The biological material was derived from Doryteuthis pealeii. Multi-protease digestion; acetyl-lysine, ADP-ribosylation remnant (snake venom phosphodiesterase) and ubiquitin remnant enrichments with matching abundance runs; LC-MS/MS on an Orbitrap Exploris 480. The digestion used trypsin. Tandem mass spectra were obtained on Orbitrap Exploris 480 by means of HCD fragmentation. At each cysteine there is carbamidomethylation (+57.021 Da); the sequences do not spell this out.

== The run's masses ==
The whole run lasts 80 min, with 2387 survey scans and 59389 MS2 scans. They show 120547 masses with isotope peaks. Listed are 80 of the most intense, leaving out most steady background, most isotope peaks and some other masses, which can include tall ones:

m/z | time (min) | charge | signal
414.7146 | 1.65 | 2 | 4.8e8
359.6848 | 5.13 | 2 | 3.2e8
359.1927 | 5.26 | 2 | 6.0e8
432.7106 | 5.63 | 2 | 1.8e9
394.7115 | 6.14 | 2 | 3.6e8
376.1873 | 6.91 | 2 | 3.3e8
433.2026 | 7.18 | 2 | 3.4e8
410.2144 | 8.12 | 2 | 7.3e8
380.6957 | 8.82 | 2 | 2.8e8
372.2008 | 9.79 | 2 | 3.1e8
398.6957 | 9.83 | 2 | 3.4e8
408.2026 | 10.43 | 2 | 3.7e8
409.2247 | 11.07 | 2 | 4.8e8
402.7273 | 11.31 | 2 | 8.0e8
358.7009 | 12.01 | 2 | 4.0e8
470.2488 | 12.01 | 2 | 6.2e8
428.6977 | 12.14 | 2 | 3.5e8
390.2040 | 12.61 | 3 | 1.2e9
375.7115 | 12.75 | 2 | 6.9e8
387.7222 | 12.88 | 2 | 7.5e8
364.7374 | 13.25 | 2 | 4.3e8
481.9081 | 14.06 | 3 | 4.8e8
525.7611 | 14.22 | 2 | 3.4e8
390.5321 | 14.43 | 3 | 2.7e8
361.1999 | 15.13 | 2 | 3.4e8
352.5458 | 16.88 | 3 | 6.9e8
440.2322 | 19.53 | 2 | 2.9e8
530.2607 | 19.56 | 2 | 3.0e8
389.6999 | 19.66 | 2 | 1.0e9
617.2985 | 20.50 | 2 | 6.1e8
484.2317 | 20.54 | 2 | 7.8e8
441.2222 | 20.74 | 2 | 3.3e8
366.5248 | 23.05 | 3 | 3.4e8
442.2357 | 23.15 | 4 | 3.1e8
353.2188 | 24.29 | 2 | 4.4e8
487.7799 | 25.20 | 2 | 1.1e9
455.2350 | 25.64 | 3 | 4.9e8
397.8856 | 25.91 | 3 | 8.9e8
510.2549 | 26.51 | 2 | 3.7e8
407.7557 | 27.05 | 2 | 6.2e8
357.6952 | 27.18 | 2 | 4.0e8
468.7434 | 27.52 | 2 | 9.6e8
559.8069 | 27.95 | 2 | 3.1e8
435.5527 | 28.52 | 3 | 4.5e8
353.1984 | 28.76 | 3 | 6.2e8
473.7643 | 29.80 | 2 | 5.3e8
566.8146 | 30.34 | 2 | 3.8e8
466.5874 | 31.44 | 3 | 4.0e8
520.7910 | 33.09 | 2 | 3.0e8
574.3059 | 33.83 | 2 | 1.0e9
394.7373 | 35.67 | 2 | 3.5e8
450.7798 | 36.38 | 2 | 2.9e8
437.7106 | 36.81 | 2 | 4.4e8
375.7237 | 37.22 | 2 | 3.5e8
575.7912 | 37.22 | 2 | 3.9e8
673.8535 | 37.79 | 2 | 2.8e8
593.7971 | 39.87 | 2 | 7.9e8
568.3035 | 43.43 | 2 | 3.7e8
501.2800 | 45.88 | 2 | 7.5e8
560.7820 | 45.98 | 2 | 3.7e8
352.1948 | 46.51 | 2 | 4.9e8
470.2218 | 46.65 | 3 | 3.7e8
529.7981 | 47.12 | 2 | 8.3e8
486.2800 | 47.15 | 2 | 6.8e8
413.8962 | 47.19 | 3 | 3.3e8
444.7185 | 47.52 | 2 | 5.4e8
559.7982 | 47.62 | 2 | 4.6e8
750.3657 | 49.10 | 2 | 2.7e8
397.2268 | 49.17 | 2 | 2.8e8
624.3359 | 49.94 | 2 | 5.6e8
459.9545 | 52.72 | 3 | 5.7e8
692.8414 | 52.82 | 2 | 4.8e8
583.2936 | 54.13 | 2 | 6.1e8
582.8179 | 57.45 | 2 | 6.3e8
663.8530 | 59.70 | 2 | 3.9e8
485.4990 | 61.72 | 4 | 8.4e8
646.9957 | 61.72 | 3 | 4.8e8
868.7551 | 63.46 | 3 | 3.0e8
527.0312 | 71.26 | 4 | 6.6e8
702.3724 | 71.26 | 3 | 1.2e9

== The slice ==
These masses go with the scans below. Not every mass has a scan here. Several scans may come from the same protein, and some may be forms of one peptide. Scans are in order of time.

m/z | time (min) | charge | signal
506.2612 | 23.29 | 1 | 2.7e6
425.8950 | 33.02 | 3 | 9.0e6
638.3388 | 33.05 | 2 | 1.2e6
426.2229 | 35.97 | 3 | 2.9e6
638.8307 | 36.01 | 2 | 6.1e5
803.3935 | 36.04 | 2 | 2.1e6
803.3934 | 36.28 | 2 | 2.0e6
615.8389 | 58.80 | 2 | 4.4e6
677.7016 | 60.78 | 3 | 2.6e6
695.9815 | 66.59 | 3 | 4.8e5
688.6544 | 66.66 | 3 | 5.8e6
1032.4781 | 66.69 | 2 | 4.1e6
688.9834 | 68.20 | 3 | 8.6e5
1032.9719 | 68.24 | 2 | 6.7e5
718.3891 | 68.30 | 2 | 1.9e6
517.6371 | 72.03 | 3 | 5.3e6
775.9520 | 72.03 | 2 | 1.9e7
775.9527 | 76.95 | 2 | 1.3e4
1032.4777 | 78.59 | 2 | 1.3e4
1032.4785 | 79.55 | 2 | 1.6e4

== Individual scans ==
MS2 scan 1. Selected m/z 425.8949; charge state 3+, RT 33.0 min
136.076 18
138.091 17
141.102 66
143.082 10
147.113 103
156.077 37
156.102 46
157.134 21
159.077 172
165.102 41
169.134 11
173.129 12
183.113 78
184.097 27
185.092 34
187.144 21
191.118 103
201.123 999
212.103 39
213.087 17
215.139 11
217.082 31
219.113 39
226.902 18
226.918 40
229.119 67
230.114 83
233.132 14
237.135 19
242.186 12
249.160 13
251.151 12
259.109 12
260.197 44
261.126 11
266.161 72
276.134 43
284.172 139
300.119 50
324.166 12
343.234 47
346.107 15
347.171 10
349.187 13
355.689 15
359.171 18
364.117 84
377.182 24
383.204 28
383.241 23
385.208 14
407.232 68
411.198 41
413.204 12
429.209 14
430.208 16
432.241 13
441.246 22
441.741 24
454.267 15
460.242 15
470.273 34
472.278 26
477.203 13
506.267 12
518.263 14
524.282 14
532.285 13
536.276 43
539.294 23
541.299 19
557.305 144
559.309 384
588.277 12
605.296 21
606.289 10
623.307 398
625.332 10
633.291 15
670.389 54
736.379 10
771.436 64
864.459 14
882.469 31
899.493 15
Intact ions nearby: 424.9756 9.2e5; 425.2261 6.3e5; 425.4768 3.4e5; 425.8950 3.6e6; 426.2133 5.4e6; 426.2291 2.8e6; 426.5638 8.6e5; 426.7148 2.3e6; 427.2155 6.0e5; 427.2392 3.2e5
Explained peaks: y1 (147.113), y2 (284.172), y3 (383.241), y4 (470.273), y5 (557.305), y6 (670.389), y7 (771.436), y8 (899.493), y10(2+) (559.309), b2 (159.077), b3 (230.114), b4 (377.182), b6 (606.289), y2-H2O (266.161), y5-H2O (539.294), y8-NH3 (882.469), y8-H2O(2+) (441.246), y8-NH3(2+) (441.741), b3-H2O (212.103), b4-H2O (359.171), b6-H2O (588.277), a4 (349.187), int SVH (324.166), int AFQ (347.171), int SSVH (411.198)
Sequences that fit:
- SAAFQTISSVHK	99%
Protein: Myosin heavy chain isoform C (MYH, G4V4Y8, Doryteuthis pealeii)

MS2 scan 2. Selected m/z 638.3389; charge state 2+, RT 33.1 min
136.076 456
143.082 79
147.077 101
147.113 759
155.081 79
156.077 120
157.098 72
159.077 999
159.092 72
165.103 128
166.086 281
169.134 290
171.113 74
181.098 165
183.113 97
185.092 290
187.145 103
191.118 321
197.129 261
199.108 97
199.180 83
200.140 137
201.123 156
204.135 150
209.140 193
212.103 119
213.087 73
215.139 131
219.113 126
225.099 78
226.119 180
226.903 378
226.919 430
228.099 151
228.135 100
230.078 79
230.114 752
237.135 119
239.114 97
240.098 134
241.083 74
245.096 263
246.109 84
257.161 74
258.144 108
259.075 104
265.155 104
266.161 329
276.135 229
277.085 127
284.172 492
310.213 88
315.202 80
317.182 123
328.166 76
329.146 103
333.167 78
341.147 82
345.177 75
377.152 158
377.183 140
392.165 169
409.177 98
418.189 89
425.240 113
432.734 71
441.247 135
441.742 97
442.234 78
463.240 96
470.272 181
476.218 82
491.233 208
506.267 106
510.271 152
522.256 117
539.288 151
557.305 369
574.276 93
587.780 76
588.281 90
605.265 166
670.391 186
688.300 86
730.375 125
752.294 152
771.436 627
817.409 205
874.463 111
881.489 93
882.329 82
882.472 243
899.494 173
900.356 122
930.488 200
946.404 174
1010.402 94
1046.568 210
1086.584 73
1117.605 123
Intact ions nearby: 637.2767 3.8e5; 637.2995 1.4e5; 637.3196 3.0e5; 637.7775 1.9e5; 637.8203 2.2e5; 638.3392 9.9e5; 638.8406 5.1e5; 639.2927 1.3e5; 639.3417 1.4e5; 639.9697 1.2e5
Same neutral mass as scan 1, at another charge and at about the same time. Recurring here: scan 1's b4, y1, y2, y4, y5, y6, y7 and y8.
Explained peaks: y1 (147.113), y2 (284.172), y4 (470.272), y5 (557.305), y6 (670.391), y7 (771.436), y8 (899.494), y9 (1046.568), y10 (1117.605), b2 (159.077), b3 (230.114), b4 (377.183), y2-H2O (266.161), y5-H2O (539.288), y8-H2O (881.489), y8-NH3 (882.472), y8-H2O(2+) (441.247), y8-NH3(2+) (441.742), b3-H2O (212.103), b6-H2O (588.281)
Sequences that fit:
- SAAFQTISSVHK	99%
Protein: Myosin heavy chain isoform C (MYH, G4V4Y8, Doryteuthis pealeii)

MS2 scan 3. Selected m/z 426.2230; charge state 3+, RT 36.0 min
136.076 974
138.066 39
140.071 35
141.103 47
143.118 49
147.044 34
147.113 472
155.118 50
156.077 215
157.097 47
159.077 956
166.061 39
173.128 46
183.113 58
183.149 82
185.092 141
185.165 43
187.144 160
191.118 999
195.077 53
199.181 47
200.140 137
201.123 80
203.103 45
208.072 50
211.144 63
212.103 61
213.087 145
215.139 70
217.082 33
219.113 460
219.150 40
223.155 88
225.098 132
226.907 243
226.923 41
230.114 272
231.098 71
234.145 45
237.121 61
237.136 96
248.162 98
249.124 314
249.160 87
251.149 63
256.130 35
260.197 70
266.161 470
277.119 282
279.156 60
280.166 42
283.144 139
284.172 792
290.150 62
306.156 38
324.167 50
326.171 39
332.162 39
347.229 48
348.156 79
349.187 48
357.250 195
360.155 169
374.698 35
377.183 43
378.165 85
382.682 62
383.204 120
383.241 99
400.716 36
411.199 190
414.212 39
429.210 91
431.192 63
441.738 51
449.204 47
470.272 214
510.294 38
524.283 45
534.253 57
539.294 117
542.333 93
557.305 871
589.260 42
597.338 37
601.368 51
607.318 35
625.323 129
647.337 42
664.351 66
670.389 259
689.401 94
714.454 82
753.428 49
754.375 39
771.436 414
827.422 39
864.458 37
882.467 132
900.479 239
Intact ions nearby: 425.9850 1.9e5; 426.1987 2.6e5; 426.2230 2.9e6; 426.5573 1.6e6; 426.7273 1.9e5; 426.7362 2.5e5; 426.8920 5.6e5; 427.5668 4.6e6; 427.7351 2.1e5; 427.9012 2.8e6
Against scan 2, this peptide measures about 0.98 Da heavier. The peaks in common include that scan's b3, b4, y1, y2, y4, y5, y6 and y7. Moved by the same mass: that scan's y8 to 900.479.
Explained peaks: y1 (147.113), y2 (284.172), y3 (383.241), y4 (470.272), y5 (557.305), y5(2+) (279.156), y6 (670.389), y7 (771.436), y8 (900.479), y9(2+) (524.283), b2 (159.077), b3 (230.114), b4 (377.183), y2-H2O (266.161), y5-H2O (539.294), y7-H2O (753.428), y8-H2O (882.467), y8-H2O(2+) (441.738), b3-H2O (212.103), b6-H2O (589.260), a4 (349.187), int AAF (290.150), int SVH-H2O (306.156), int SVH (324.167), int AFQ(deam) (348.156), int FQ(deam)T-H2O (360.155), int FQ(deam)T (378.165), int SSVH (411.199), int AFQ(deam)T (449.204)
Sequences that fit:
- SAAFQ(deam)TISSVHK	99%
Protein: Myosin heavy chain isoform C (MYH, G4V4Y8, Doryteuthis pealeii)

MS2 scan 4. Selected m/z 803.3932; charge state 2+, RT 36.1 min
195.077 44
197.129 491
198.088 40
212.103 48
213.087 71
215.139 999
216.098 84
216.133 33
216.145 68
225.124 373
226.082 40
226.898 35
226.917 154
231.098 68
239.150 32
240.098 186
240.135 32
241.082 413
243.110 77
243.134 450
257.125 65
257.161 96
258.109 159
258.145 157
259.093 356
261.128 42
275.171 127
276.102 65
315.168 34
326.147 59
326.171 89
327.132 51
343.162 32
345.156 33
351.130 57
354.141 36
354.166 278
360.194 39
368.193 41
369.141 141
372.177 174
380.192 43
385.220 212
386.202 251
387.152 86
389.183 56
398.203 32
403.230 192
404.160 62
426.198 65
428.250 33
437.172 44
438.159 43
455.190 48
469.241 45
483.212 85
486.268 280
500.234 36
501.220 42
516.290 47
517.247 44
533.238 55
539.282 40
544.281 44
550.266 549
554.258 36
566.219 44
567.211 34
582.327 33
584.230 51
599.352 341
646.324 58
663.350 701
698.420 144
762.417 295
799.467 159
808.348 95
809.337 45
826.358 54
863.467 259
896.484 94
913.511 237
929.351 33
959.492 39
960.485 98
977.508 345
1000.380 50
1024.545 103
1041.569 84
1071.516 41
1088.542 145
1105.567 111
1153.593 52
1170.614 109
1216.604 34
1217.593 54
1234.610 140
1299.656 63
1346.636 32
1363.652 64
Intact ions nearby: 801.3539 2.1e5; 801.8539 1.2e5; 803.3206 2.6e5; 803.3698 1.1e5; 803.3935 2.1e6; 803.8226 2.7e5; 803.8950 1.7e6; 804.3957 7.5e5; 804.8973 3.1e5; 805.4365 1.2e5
Explained peaks: y2 (275.171), y3 (403.230), y4 (550.266), y5 (663.350), y6 (762.417), y7 (863.467), y8 (977.508), y9 (1105.567), y10 (1234.610), y11 (1363.652), b2 (243.134), b3 (372.177), b4 (501.220), y2-H2O (257.161), y2-NH3 (258.145), y3-H2O (385.220), y3-NH3 (386.202), y4-CH4SO (486.268), y4-NH3 (533.238), y5-CH4SO (599.352), y5-NH3 (646.324), y6-CH4SO (698.420), y7-CH4SO (799.467), y8-CH4SO (913.511), y8-H2O (959.492), y8-NH3 (960.485), y9-CH4SO (1041.569), y9-NH3 (1088.542), y9-H2O(2+) (544.281), y10-CH4SO (1170.614), y10-H2O (1216.604), y10-NH3 (1217.593), y11-CH4SO (1299.656), y11-NH3 (1346.636), b2-H2O (225.124), b3-H2O (354.166), b4-H2O (483.212), b7-H2O (826.358), a2 (215.139), int NT-H2O (198.088), int NT (216.098), int EE-CO (231.098), int EQ-H2O (240.098), int EE-H2O (241.082), int QN (243.110), int QQ (257.125), int EQ (258.109), int EE (259.093), int LM(ox) (261.128), int M(ox)Q (276.102), int NTV (315.168), int VLM(ox) (360.194), int EEQ-H2O (369.141), int EEQ (387.152), int LM(ox)Q (389.183), int M(ox)QQ (404.160), int NTVL (428.250), int LEEQ (500.234), int LM(ox)QQ (517.247), a2 13C (216.145)
Sequences that fit:
- ELEEQNTVLM(ox)QQK	99%
Protein: Myosin heavy chain isoform C (MYH, G4V4Y8, Doryteuthis pealeii)

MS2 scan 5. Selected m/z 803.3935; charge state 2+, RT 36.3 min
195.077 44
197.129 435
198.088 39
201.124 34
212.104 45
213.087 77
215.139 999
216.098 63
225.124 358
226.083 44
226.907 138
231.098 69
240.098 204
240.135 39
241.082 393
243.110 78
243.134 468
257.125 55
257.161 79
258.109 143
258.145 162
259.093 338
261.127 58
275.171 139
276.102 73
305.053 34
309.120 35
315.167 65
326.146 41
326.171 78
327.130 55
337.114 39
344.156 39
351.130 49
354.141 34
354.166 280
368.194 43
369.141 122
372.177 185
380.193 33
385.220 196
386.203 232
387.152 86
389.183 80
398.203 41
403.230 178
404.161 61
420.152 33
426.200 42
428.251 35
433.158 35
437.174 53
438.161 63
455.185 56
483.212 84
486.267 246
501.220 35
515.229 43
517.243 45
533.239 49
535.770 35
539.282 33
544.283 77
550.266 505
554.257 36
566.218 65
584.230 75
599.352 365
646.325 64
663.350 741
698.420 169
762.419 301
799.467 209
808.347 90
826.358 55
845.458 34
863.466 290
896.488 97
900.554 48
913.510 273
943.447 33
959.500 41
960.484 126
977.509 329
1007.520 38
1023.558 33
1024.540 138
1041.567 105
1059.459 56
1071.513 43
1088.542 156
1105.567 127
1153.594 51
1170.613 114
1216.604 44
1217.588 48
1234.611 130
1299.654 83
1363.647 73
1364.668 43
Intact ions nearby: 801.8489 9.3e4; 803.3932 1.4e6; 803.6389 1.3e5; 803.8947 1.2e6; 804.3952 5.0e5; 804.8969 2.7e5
Same precursor as scan 4 and at about the same time. The peaks in common include that scan's y4, y5, y6, y7, y8, y9, y10 and y11.
Explained peaks: y2 (275.171), y3 (403.230), y4 (550.266), y5 (663.350), y6 (762.419), y7 (863.466), y8 (977.509), y9 (1105.567), y10 (1234.611), y11 (1363.647), b2 (243.134), b3 (372.177), b4 (501.220), y2-H2O (257.161), y2-NH3 (258.145), y3-H2O (385.220), y3-NH3 (386.203), y4-CH4SO (486.267), y4-NH3 (533.239), y5-CH4SO (599.352), y5-NH3 (646.325), y6-CH4SO (698.420), y7-CH4SO (799.467), y7-H2O (845.458), y8-CH4SO (913.510), y8-H2O (959.500), y8-NH3 (960.484), y9-CH4SO (1041.567), y9-NH3 (1088.542), y9-H2O(2+) (544.283), y10-CH4SO (1170.613), y10-H2O (1216.604), y10-NH3 (1217.588), y11-CH4SO (1299.654), b2-H2O (225.124), b3-H2O (354.166), b4-H2O (483.212), b7-H2O (826.358), a2 (215.139), int NT-H2O (198.088), int TV (201.124), int NT (216.098), int EE-CO (231.098), int EQ-H2O (240.098), int EE-H2O (241.082), int QN (243.110), int QQ (257.125), int EQ (258.109), int EE (259.093), int LM(ox) (261.127), int M(ox)Q (276.102), int NTV (315.167), int QNT-H2O (326.146), int QNT (344.156), int EEQ-H2O (369.141), int EEQ (387.152), int LM(ox)Q (389.183), int M(ox)QQ (404.161), int NTVL (428.251), int LM(ox)QQ (517.243)
Sequences that fit:
- ELEEQNTVLM(ox)QQK	99%
Protein: Myosin heavy chain isoform C (MYH, G4V4Y8, Doryteuthis pealeii)

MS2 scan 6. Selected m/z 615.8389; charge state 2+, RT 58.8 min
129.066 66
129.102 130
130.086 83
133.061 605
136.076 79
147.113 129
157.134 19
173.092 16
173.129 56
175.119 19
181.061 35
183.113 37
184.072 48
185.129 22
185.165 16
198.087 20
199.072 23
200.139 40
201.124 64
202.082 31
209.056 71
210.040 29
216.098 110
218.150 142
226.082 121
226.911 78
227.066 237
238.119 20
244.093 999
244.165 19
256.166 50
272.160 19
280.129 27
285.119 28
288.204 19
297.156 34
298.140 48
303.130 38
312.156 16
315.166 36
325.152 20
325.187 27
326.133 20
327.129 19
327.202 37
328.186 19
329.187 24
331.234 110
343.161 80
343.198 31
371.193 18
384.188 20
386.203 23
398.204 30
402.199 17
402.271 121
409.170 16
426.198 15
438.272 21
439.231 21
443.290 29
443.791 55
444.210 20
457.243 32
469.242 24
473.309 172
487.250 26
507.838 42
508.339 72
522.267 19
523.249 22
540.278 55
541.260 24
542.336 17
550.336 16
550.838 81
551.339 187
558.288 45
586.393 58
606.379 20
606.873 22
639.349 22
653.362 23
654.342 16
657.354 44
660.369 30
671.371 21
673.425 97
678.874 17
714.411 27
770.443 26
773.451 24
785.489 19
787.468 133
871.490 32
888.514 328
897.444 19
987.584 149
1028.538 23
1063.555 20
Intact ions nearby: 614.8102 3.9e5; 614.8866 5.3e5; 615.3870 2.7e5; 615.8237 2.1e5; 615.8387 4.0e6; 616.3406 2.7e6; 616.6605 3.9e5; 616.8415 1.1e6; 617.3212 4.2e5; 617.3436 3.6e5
Explained peaks: y1 (147.113), y2 (218.150), y3 (331.234), y4 (402.271), y5 (473.309), y6 (586.393), y7 (673.425), y8 (787.468), y9 (888.514), y10 (987.584), b2 (244.093), b3 (343.161), b4 (444.210), y1-H2O (129.102), y1-NH3 (130.086), y2-H2O (200.139), y2-NH3 (201.124), y8-NH3 (770.443), y9-NH3 (871.490), b2-H2O (226.082), b2-NH3 (227.066), b3-H2O (325.152), b3-NH3 (326.133), b4-H2O (426.198), a2 (216.098), a3 (315.166), int IA-CO (157.134), int NS-H2O (184.072), int IA (185.129), int NS (202.082), int IAA (256.166), int SIA (272.160), int TNS-H2O (285.119), int TNS (303.130), int AALA (327.202), int SIAA (343.198), int NSIA (386.203), int VTNS (402.199)
Sequences that fit:
- DQVTNSIAALAK	99%
Protein: Myosin heavy chain isoform C (MYH, G4V4Y8, Doryteuthis pealeii)

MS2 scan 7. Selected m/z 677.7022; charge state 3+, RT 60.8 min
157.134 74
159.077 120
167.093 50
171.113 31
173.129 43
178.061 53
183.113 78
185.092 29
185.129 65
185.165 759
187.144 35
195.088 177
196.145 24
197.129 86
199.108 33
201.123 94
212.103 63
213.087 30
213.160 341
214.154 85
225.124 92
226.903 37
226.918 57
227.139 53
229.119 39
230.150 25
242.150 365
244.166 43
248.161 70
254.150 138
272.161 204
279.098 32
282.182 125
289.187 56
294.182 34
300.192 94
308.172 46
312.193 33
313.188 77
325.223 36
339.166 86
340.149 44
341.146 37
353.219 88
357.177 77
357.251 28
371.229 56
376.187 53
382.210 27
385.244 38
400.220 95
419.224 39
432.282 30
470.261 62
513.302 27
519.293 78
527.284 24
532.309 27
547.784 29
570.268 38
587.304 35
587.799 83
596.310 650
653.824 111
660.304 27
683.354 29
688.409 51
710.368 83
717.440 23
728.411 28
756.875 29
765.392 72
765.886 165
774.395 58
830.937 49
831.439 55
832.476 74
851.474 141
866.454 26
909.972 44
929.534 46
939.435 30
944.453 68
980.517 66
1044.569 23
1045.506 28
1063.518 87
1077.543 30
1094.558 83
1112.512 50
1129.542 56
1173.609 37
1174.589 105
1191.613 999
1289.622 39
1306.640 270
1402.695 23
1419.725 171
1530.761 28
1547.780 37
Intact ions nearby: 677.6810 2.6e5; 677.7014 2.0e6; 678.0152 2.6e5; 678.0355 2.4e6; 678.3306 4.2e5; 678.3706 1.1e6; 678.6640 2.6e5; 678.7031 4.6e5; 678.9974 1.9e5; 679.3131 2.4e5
Explained peaks: y2 (248.161), y4 (419.224), y5 (532.309), y6 (688.409), y7 (851.474), y8 (980.517), y9 (1094.558), y9(2+) (547.784), y10 (1191.613), y10(2+) (596.310), y11 (1306.640), y11(2+) (653.824), y12 (1419.725), y12(2+) (710.368), y13 (1547.780), y13(2+) (774.395), y14(2+) (830.937), y15(2+) (866.454), y16(2+) (909.972), b2 (213.160), b3 (300.192), b4 (371.229), y2-H2O (230.150), y9-NH3 (1077.543), y10-H2O (1173.609), y10-NH3 (1174.589), y10-H2O(2+) (587.304), y10-NH3(2+) (587.799), y11-NH3 (1289.622), y12-NH3 (1402.695), y13-NH3 (1530.761), y13-H2O(2+) (765.392), y13-NH3(2+) (765.886), b3-H2O (282.182), b4-H2O (353.219), a2 (185.165), int AL-CO (157.134), int SA (159.077), int LG (171.113), int LS-CO (173.129), int LS-H2O (183.113), int DP-CO (185.092), int AL (185.129), int LS (201.123), int PN (212.103), int DP (213.087), int LQ-CO (214.154), int LD (229.119), int LQ (242.150), int LSA-H2O (254.150), int LSA (272.161), int ALQ (313.188), int PNE (341.146), int QLD (357.177), int LSAL (385.244), int SALQ (400.220), int LQLD (470.261), y14(2+) 13C (831.439)
Sequences that fit:
- VLSALQLDPNEYRLGNTK	99%
Protein: Myosin heavy chain isoform C (MYH, G4V4Y8, Doryteuthis pealeii)

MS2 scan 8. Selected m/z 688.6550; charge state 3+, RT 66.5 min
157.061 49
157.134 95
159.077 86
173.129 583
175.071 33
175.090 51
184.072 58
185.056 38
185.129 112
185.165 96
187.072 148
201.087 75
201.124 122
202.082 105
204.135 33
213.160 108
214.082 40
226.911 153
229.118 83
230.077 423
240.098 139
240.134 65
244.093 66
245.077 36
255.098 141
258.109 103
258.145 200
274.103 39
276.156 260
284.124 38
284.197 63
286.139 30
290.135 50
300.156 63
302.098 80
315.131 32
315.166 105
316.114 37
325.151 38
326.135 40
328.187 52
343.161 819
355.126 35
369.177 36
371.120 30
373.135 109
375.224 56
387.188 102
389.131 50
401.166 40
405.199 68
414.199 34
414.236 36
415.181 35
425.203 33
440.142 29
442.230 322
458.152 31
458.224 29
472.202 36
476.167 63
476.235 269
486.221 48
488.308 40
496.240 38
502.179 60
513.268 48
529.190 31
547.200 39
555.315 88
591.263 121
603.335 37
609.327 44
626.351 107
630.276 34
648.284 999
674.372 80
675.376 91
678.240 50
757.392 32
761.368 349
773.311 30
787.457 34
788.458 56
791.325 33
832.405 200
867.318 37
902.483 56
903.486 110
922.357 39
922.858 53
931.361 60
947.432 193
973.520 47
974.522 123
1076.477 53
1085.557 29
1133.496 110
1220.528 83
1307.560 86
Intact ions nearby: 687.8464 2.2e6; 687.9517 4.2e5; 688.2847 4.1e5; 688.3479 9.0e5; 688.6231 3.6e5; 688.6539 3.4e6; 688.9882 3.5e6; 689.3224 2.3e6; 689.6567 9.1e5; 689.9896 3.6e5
Explained peaks: y2 (276.156), y3 (405.199), y4 (476.235), y5 (591.263), y6 (648.284), y7 (761.368), y8 (832.405), y9 (947.432), y10 (1076.477), y11 (1133.496), y12 (1220.528), y13 (1307.560), b2 (230.077), b3 (343.161), b4 (442.230), b5 (555.315), b6 (626.351), b7 (757.392), y2-H2O (258.145), y3-H2O (387.188), y4-H2O (458.224), y6-H2O (630.276), b3-H2O (325.151), b3-NH3 (326.135), b4-NH3 (425.203), b6-NH3 (609.327), a2 (202.082), a3 (315.166), a4 (414.236), int SS-H2O (157.061), int IA-CO (157.134), int GE-CO (159.077), int SS (175.071), int IA (185.129), int LV-CO (185.165), int GE (187.072), int AE (201.087), int DL-CO (201.124), int LV (213.160), int DL (229.118), int GDA (244.093), int ED (245.077), int SGE (274.103), int VIA (284.197), int IGD (286.139), int DAI (300.156), int GED (302.098), int EDA (316.114), int DLV (328.187), int GEDA (373.135), int SGED (389.131)
Sequences that fit:
- NDLVIAMSSGEDAIGDAEEK	99%
Protein: Myosin heavy chain isoform C (MYH, G4V4Y8, Doryteuthis pealeii)

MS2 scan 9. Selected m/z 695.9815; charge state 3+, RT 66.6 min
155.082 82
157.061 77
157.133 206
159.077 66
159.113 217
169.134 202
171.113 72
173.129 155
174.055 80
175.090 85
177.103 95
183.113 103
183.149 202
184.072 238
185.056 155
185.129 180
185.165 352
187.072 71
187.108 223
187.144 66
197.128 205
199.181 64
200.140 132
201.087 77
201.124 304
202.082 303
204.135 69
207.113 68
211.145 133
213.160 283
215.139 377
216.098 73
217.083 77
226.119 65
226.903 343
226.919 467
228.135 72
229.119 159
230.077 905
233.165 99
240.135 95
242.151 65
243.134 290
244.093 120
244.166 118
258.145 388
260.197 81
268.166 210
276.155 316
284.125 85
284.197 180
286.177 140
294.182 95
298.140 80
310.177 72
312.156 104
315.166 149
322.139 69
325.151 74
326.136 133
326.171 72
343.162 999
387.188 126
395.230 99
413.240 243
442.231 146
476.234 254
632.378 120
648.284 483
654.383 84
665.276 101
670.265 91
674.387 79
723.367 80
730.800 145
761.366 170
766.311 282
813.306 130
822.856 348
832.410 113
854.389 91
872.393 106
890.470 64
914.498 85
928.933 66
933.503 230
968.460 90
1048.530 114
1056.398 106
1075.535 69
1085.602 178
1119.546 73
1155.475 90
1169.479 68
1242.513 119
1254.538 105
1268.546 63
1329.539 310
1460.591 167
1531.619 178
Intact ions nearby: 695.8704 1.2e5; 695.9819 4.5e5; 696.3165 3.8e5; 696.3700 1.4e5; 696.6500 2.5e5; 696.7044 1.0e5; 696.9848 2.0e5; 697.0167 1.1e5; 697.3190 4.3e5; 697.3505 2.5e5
Compared with scan 8, this peptide measures about 21.98 Da heavier. Recurring here: scan 8's b2, b3, b4, y2, y4, y6, y7 and y8. Moved by the same mass: scan 8's y11 to 1155.475, y12 to 1242.513, y13 to 1329.539.
Explained peaks: y2 (276.155), y4 (476.234), y6 (648.284), y7 (761.366), y8 (832.410), y11 (1155.475), y12 (1242.513), y13 (1329.539), y13(2+) (665.276), y14 (1460.591), y14(2+) (730.800), y15 (1531.619), y15(2+) (766.311), y16(2+) (822.856), y17(2+) (872.393), y18(2+) (928.933), b2 (230.077), b3 (343.162), b4 (442.231), b12 (1254.538), y2-H2O (258.145), y3-H2O (387.188), b3-H2O (325.151), b3-NH3 (326.136), a2 (202.082), a3 (315.166), int AIG (242.151), int GDA (244.093), int VIA (284.197), int D(na)AI (322.139)
Sequences that fit:
- NDLVIAMSSGEDAIGDAEEK, carrying a sodium ion in place of a proton (+21.982 Da) at an undetermined site	90%
Protein: Myosin heavy chain isoform C (MYH, G4V4Y8, Doryteuthis pealeii)

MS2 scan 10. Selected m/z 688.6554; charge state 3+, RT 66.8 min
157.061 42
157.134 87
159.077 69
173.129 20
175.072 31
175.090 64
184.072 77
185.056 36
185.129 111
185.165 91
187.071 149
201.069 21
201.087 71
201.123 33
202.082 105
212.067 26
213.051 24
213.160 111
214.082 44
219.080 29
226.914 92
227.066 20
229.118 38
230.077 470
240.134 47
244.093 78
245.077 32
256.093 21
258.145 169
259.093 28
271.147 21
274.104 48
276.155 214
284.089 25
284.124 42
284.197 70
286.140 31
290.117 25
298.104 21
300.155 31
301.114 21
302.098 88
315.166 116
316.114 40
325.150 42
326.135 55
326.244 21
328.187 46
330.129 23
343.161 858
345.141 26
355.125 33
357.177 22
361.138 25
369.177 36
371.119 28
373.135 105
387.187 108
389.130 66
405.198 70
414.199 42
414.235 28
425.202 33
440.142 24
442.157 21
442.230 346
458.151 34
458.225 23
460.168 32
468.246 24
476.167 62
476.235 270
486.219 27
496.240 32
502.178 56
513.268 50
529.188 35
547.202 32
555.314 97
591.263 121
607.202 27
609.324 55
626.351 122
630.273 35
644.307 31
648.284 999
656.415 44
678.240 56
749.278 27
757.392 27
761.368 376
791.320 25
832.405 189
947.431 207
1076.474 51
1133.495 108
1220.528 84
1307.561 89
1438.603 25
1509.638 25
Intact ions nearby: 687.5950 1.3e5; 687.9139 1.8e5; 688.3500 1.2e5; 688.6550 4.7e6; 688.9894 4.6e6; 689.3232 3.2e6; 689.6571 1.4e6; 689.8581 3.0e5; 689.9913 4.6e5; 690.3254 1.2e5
Same precursor as scan 8 and at about the same time. The peaks in common include that scan's y6, y7, y8, y9, y10, y11, y12 and y13.
Explained peaks: y2 (276.155), y3 (405.198), y4 (476.235), y5 (591.263), y6 (648.284), y7 (761.368), y8 (832.405), y9 (947.431), y10 (1076.474), y11 (1133.495), y12 (1220.528), y13 (1307.561), y14 (1438.603), y15 (1509.638), b2 (230.077), b3 (343.161), b4 (442.230), b5 (555.314), b6 (626.351), b7 (757.392), y2-H2O (258.145), y3-H2O (387.187), y4-H2O (458.225), y6-H2O (630.273), b2-H2O (212.067), b2-NH3 (213.051), b3-H2O (325.150), b3-NH3 (326.135), b4-NH3 (425.202), b6-NH3 (609.324), a2 (202.082), a3 (315.166), a4 (414.235), int SS-H2O (157.061), int IA-CO (157.134), int GE-CO (159.077), int SS (175.072), int IA (185.129), int LV-CO (185.165), int GE (187.071), int MS-H2O (201.069), int AE (201.087), int DL-CO (201.123), int LV (213.160), int MS (219.080), int ED-H2O (227.066), int DL (229.118), int GDA (244.093), int ED (245.077), int SGE-H2O (256.093), int EE (259.093), int SGE (274.104), int GED-H2O (284.089), int VIA (284.197), int IGD (286.140), int AMS (290.117), int EDA-H2O (298.104), int DAI (300.155), int GED (302.098), int EDA (316.114), int LVI (326.244), int DLV (328.187), int AEE (330.129), int DAIG (357.177), int SSGE (361.138), int GEDA (373.135), int SGED (389.130)
Sequences that fit:
- NDLVIAMSSGEDAIGDAEEK	99%
Protein: Myosin heavy chain isoform C (MYH, G4V4Y8, Doryteuthis pealeii)

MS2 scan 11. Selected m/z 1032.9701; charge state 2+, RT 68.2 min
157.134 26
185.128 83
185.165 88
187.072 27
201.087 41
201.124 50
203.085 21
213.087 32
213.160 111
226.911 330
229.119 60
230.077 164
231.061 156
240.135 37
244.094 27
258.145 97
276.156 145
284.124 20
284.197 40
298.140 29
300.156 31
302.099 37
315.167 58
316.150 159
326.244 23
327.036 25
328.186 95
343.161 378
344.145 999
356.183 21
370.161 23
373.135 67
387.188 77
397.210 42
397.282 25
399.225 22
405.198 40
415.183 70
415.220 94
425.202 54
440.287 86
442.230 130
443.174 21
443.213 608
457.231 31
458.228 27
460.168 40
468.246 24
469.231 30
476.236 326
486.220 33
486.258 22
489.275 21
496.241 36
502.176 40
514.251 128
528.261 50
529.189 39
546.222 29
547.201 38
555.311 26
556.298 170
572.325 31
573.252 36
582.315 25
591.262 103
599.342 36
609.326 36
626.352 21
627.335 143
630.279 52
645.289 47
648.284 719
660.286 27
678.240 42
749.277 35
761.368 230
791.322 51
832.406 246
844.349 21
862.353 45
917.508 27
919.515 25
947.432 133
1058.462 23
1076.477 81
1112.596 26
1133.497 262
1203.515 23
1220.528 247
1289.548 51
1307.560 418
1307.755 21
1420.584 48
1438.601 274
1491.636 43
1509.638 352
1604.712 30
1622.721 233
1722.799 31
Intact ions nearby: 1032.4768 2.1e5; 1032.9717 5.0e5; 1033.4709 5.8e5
Against scan 10, the neutral mass is about 0.98 Da heavier. The peaks in common include that scan's y8, y9, y10, y11, y12, y13, y14 and y15. Shifted by that mass: that scan's b2 to 231.061, b3 to 344.145, b4 to 443.213, b5 to 556.298, b6 to 627.335.
Explained peaks: y2 (276.156), y3 (405.198), y4 (476.236), y5 (591.262), y6 (648.284), y7 (761.368), y8 (832.406), y9 (947.432), y10 (1076.477), y11 (1133.497), y12 (1220.528), y13 (1307.560), y14 (1438.601), y15 (1509.638), y16 (1622.721), b2 (231.061), b3 (344.145), b4 (443.213), b5 (556.298), b6 (627.335), y2-H2O (258.145), y3-H2O (387.188), y4-H2O (458.228), y5-H2O (573.252), y6-H2O (630.279), y10-H2O (1058.462), y13-H2O (1289.548), y14-H2O (1420.584), y15-H2O (1491.636), y16-H2O (1604.712), b4-H2O (425.202), b6-H2O (609.326), a3 (316.150), a4 (415.220), a6 (599.342), int IA-CO (157.134), int IA (185.128), int LV-CO (185.165), int GE (187.072), int AE (201.087), int DL-CO (201.124), int AM (203.085), int LV (213.160), int DL (229.119), int GDA (244.094), int VIA (284.197), int DAI (300.156), int GED (302.099), int LVI (326.244), int DLV (328.186), int GEDA (373.135), int LVIA (397.282)
Sequences that fit:
- N(deam)DLVIAMSSGEDAIGDAEEK	98%
Protein: Myosin heavy chain isoform C (MYH, G4V4Y8, Doryteuthis pealeii)

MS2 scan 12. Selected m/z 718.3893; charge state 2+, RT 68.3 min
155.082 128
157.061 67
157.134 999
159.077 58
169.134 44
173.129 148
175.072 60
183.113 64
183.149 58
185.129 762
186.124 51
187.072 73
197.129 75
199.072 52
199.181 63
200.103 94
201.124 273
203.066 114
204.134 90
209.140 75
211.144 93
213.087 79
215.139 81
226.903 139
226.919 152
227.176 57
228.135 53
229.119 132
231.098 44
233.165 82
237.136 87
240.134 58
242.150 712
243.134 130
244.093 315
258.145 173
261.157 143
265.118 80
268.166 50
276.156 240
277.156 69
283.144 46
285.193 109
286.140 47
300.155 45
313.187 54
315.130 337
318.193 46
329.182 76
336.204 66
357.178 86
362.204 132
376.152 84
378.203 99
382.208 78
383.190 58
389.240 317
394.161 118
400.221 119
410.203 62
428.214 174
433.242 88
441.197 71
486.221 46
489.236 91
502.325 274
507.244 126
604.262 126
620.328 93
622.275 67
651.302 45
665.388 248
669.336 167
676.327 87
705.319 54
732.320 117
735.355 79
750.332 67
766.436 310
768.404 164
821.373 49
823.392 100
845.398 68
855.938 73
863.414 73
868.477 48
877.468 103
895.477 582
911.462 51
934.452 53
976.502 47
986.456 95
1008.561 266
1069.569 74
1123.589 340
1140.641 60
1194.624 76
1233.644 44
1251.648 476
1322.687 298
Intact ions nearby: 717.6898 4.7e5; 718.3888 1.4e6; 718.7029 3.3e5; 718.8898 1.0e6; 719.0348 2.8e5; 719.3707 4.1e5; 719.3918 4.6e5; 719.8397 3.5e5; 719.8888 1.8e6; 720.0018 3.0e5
Explained peaks: y2 (276.156), y3 (389.240), y4 (502.325), y5 (665.388), y6 (766.436), y7 (895.477), y8 (1008.561), y9 (1123.589), y10 (1194.624), y11 (1251.648), y12 (1322.687), b2 (185.129), b3 (242.150), b4 (313.187), b5 (428.214), b9 (934.452), y2-H2O (258.145), y7-H2O (877.468), y11-H2O (1233.644), b5-H2O (410.203), a2 (157.134), a4 (285.193), a5 (400.221), int AD-CO (159.077), int AD (187.072), int LL-CO (199.181), int AGA (200.103), int DI-CO (201.124), int ET-H2O (213.087), int IE-CO (215.139), int LL (227.176), int DI (229.119), int ET (231.098), int IE (243.134), int GAD (244.093), int TY (265.118), int YL (277.156), int ADI (300.155), int AGAD (315.130), int GADI (357.178), int ETY-H2O (376.152), int TYL (378.203), int ETY (394.161), int IETY (507.244)
Sequences that fit:
- IAGADIETYLLEK	99%
Protein: Myosin heavy chain isoform C (MYH, G4V4Y8, Doryteuthis pealeii)

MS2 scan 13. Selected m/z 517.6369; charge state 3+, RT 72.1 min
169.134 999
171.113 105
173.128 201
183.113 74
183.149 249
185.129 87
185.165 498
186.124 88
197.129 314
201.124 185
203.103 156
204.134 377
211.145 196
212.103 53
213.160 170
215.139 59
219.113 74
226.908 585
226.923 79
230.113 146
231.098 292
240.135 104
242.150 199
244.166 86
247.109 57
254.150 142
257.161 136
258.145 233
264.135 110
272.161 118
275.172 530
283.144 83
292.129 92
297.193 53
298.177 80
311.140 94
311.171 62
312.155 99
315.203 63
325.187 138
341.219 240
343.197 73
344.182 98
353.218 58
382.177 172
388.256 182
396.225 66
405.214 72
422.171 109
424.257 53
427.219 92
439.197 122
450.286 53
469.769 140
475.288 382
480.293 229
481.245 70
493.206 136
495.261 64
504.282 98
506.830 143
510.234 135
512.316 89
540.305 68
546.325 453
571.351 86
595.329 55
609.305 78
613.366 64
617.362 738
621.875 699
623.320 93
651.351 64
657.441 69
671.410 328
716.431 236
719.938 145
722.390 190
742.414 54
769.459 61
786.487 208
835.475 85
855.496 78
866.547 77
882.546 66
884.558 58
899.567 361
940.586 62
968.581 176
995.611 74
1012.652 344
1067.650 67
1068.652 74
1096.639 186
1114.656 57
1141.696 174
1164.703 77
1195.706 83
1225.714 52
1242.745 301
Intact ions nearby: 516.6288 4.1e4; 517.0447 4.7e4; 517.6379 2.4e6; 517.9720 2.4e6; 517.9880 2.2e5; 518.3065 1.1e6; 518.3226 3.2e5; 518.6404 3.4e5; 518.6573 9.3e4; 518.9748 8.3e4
Explained peaks: y2 (204.134), y3 (275.172), y4 (388.256), y5 (475.288), y6 (546.325), y7 (617.362), y8 (716.431), b2 (213.160), b3 (341.219), b4 (504.282), b5 (651.351), b6 (722.390), b7 (835.475), y2-H2O (186.124), y3-H2O (257.161), y3-NH3 (258.145), y10-H2O (882.546), a2 (185.165), int AAS-H2O (212.103), int AAS (230.113), int VAA (242.150), int ASL-H2O (254.150), int ASL (272.161), int AASL (343.197), int YFA (382.177), int IQY (405.214), int QYF (439.197), int YFAL (495.261), int QYFA (510.234)
Sequences that fit:
- VIQYFALVAASLAGK	99%
Protein: Myosin heavy chain isoform C (MYH, G4V4Y8, Doryteuthis pealeii)

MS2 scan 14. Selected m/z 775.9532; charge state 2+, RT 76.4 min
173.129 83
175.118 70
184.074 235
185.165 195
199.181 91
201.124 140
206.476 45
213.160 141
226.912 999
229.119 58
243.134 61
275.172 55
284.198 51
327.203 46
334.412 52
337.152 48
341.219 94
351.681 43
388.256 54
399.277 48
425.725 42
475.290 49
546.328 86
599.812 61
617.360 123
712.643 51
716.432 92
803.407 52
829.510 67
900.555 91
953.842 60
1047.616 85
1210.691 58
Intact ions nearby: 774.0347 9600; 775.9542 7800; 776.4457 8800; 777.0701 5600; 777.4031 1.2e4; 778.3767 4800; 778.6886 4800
Same neutral mass as scan 13, at another charge, but 4 min later. The peaks in common include that scan's b2, b3, y3, y4, y5, y6, y7 and y8.
Explained peaks: y3 (275.172), y4 (388.256), y5 (475.290), y6 (546.328), y7 (617.360), y8 (716.432), y9 (829.510), y10 (900.555), y11 (1047.616), y12 (1210.691), b2 (213.160), b3 (341.219), a2 (185.165), int ALV (284.198)
Sequences that fit:
- VIQYFALVAASLAGK	99%
Protein: Myosin heavy chain isoform C (MYH, G4V4Y8, Doryteuthis pealeii)

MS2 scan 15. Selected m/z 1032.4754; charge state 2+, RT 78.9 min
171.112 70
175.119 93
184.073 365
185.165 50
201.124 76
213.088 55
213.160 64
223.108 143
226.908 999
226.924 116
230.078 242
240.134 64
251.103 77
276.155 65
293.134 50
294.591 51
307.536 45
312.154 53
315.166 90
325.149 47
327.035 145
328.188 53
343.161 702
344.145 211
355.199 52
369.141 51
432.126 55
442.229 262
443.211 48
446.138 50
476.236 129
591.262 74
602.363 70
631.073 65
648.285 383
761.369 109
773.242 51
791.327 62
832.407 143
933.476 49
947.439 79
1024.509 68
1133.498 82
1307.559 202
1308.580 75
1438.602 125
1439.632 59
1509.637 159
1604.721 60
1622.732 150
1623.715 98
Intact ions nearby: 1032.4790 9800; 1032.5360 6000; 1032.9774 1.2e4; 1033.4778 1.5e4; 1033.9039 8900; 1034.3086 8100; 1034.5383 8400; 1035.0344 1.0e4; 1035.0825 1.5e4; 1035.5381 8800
Same neutral mass as scan 8, in a different charge state, but 12 min later. The peaks in common include that scan's y4, y5, y6, y7, y8, y9, y11 and y13.
Explained peaks: y2 (276.155), y4 (476.236), y5 (591.262), y6 (648.285), y7 (761.369), y8 (832.407), y9 (947.439), y11 (1133.498), y13 (1307.559), y14 (1438.602), y15 (1509.637), y16 (1622.732), b2 (230.078), b3 (343.161), b4 (442.229), y16-H2O (1604.721), b3-H2O (325.149), a3 (315.166), int IG (171.112), int LV-CO (185.165), int LV (213.160), int DLV (328.188)
Sequences that fit:
- NDLVIAMSSGEDAIGDAEEK	99%
Protein: Myosin heavy chain isoform C (MYH, G4V4Y8, Doryteuthis pealeii)

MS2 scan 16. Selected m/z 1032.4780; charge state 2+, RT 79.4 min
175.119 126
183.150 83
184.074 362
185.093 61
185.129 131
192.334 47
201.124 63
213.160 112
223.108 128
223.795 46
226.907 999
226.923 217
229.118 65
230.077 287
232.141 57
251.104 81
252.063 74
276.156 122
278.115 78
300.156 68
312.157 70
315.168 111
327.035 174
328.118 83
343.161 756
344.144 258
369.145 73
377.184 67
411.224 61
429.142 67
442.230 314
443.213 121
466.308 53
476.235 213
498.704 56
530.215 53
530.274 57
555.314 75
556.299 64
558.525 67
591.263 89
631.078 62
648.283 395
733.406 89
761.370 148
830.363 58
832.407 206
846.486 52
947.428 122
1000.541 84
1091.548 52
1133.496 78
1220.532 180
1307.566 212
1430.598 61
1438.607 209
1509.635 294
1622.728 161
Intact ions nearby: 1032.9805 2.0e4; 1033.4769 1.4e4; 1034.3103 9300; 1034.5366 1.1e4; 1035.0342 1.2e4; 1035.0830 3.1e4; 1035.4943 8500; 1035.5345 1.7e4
The same neutral mass as scan 8, in a different charge state, but 13 min later. Recurring here: that scan's y5, y6, y7, y8, y9, y11, y12 and y13.
Explained peaks: y2 (276.156), y4 (476.235), y5 (591.263), y6 (648.283), y7 (761.370), y8 (832.407), y9 (947.428), y11 (1133.496), y12 (1220.532), y13 (1307.566), y14 (1438.607), y15 (1509.635), y16 (1622.728), b2 (230.077), b3 (343.161), b4 (442.230), b5 (555.314), a3 (315.168), int IA (185.129), int DL-CO (201.124), int LV (213.160), int DL (229.118), int DAI (300.156)
Sequences that fit:
- NDLVIAMSSGEDAIGDAEEK	99%
Protein: Myosin heavy chain isoform C (MYH, G4V4Y8, Doryteuthis pealeii)

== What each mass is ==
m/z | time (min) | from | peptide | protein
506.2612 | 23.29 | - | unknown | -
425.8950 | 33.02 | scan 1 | SAAFQTISSVHK | MYH
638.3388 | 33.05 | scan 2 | SAAFQTISSVHK | MYH
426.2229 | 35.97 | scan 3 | SAAFQ(deam)TISSVHK | MYH
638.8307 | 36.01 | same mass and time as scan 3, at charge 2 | SAAFQ(deam)TISSVHK | MYH
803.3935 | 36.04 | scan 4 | ELEEQNTVLM(ox)QQK | MYH
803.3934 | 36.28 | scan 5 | ELEEQNTVLM(ox)QQK | MYH
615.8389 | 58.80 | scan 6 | DQVTNSIAALAK | MYH
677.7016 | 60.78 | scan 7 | VLSALQLDPNEYRLGNTK | MYH
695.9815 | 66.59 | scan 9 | NDLVIAMSSGEDAIGDAEEK + a sodium ion in place of a proton (+21.982 Da) (site open) | MYH
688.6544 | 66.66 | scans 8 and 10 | NDLVIAMSSGEDAIGDAEEK | MYH
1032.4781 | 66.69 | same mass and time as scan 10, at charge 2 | NDLVIAMSSGEDAIGDAEEK | MYH
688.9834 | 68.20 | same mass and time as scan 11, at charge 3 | N(deam)DLVIAMSSGEDAIGDAEEK | MYH
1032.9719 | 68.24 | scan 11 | N(deam)DLVIAMSSGEDAIGDAEEK | MYH
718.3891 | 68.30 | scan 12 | IAGADIETYLLEK | MYH
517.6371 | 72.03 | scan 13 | VIQYFALVAASLAGK | MYH
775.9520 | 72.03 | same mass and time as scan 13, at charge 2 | VIQYFALVAASLAGK | MYH
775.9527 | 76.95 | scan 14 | VIQYFALVAASLAGK | MYH
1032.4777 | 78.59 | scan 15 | NDLVIAMSSGEDAIGDAEEK | MYH
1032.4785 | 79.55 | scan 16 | NDLVIAMSSGEDAIGDAEEK | MYH

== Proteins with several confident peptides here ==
- Scans 1, 2, 3, 4, 5, 6, 7, 8, 9, 10, 11, 12, 13, 14, 15 and 16: 7 peptides of Myosin heavy chain isoform C (MYH, G4V4Y8, Doryteuthis pealeii). These scans cover residues 190-204, 263-275, 421-432, 642-653, 745-762 and 872-904 of its 1948 residues.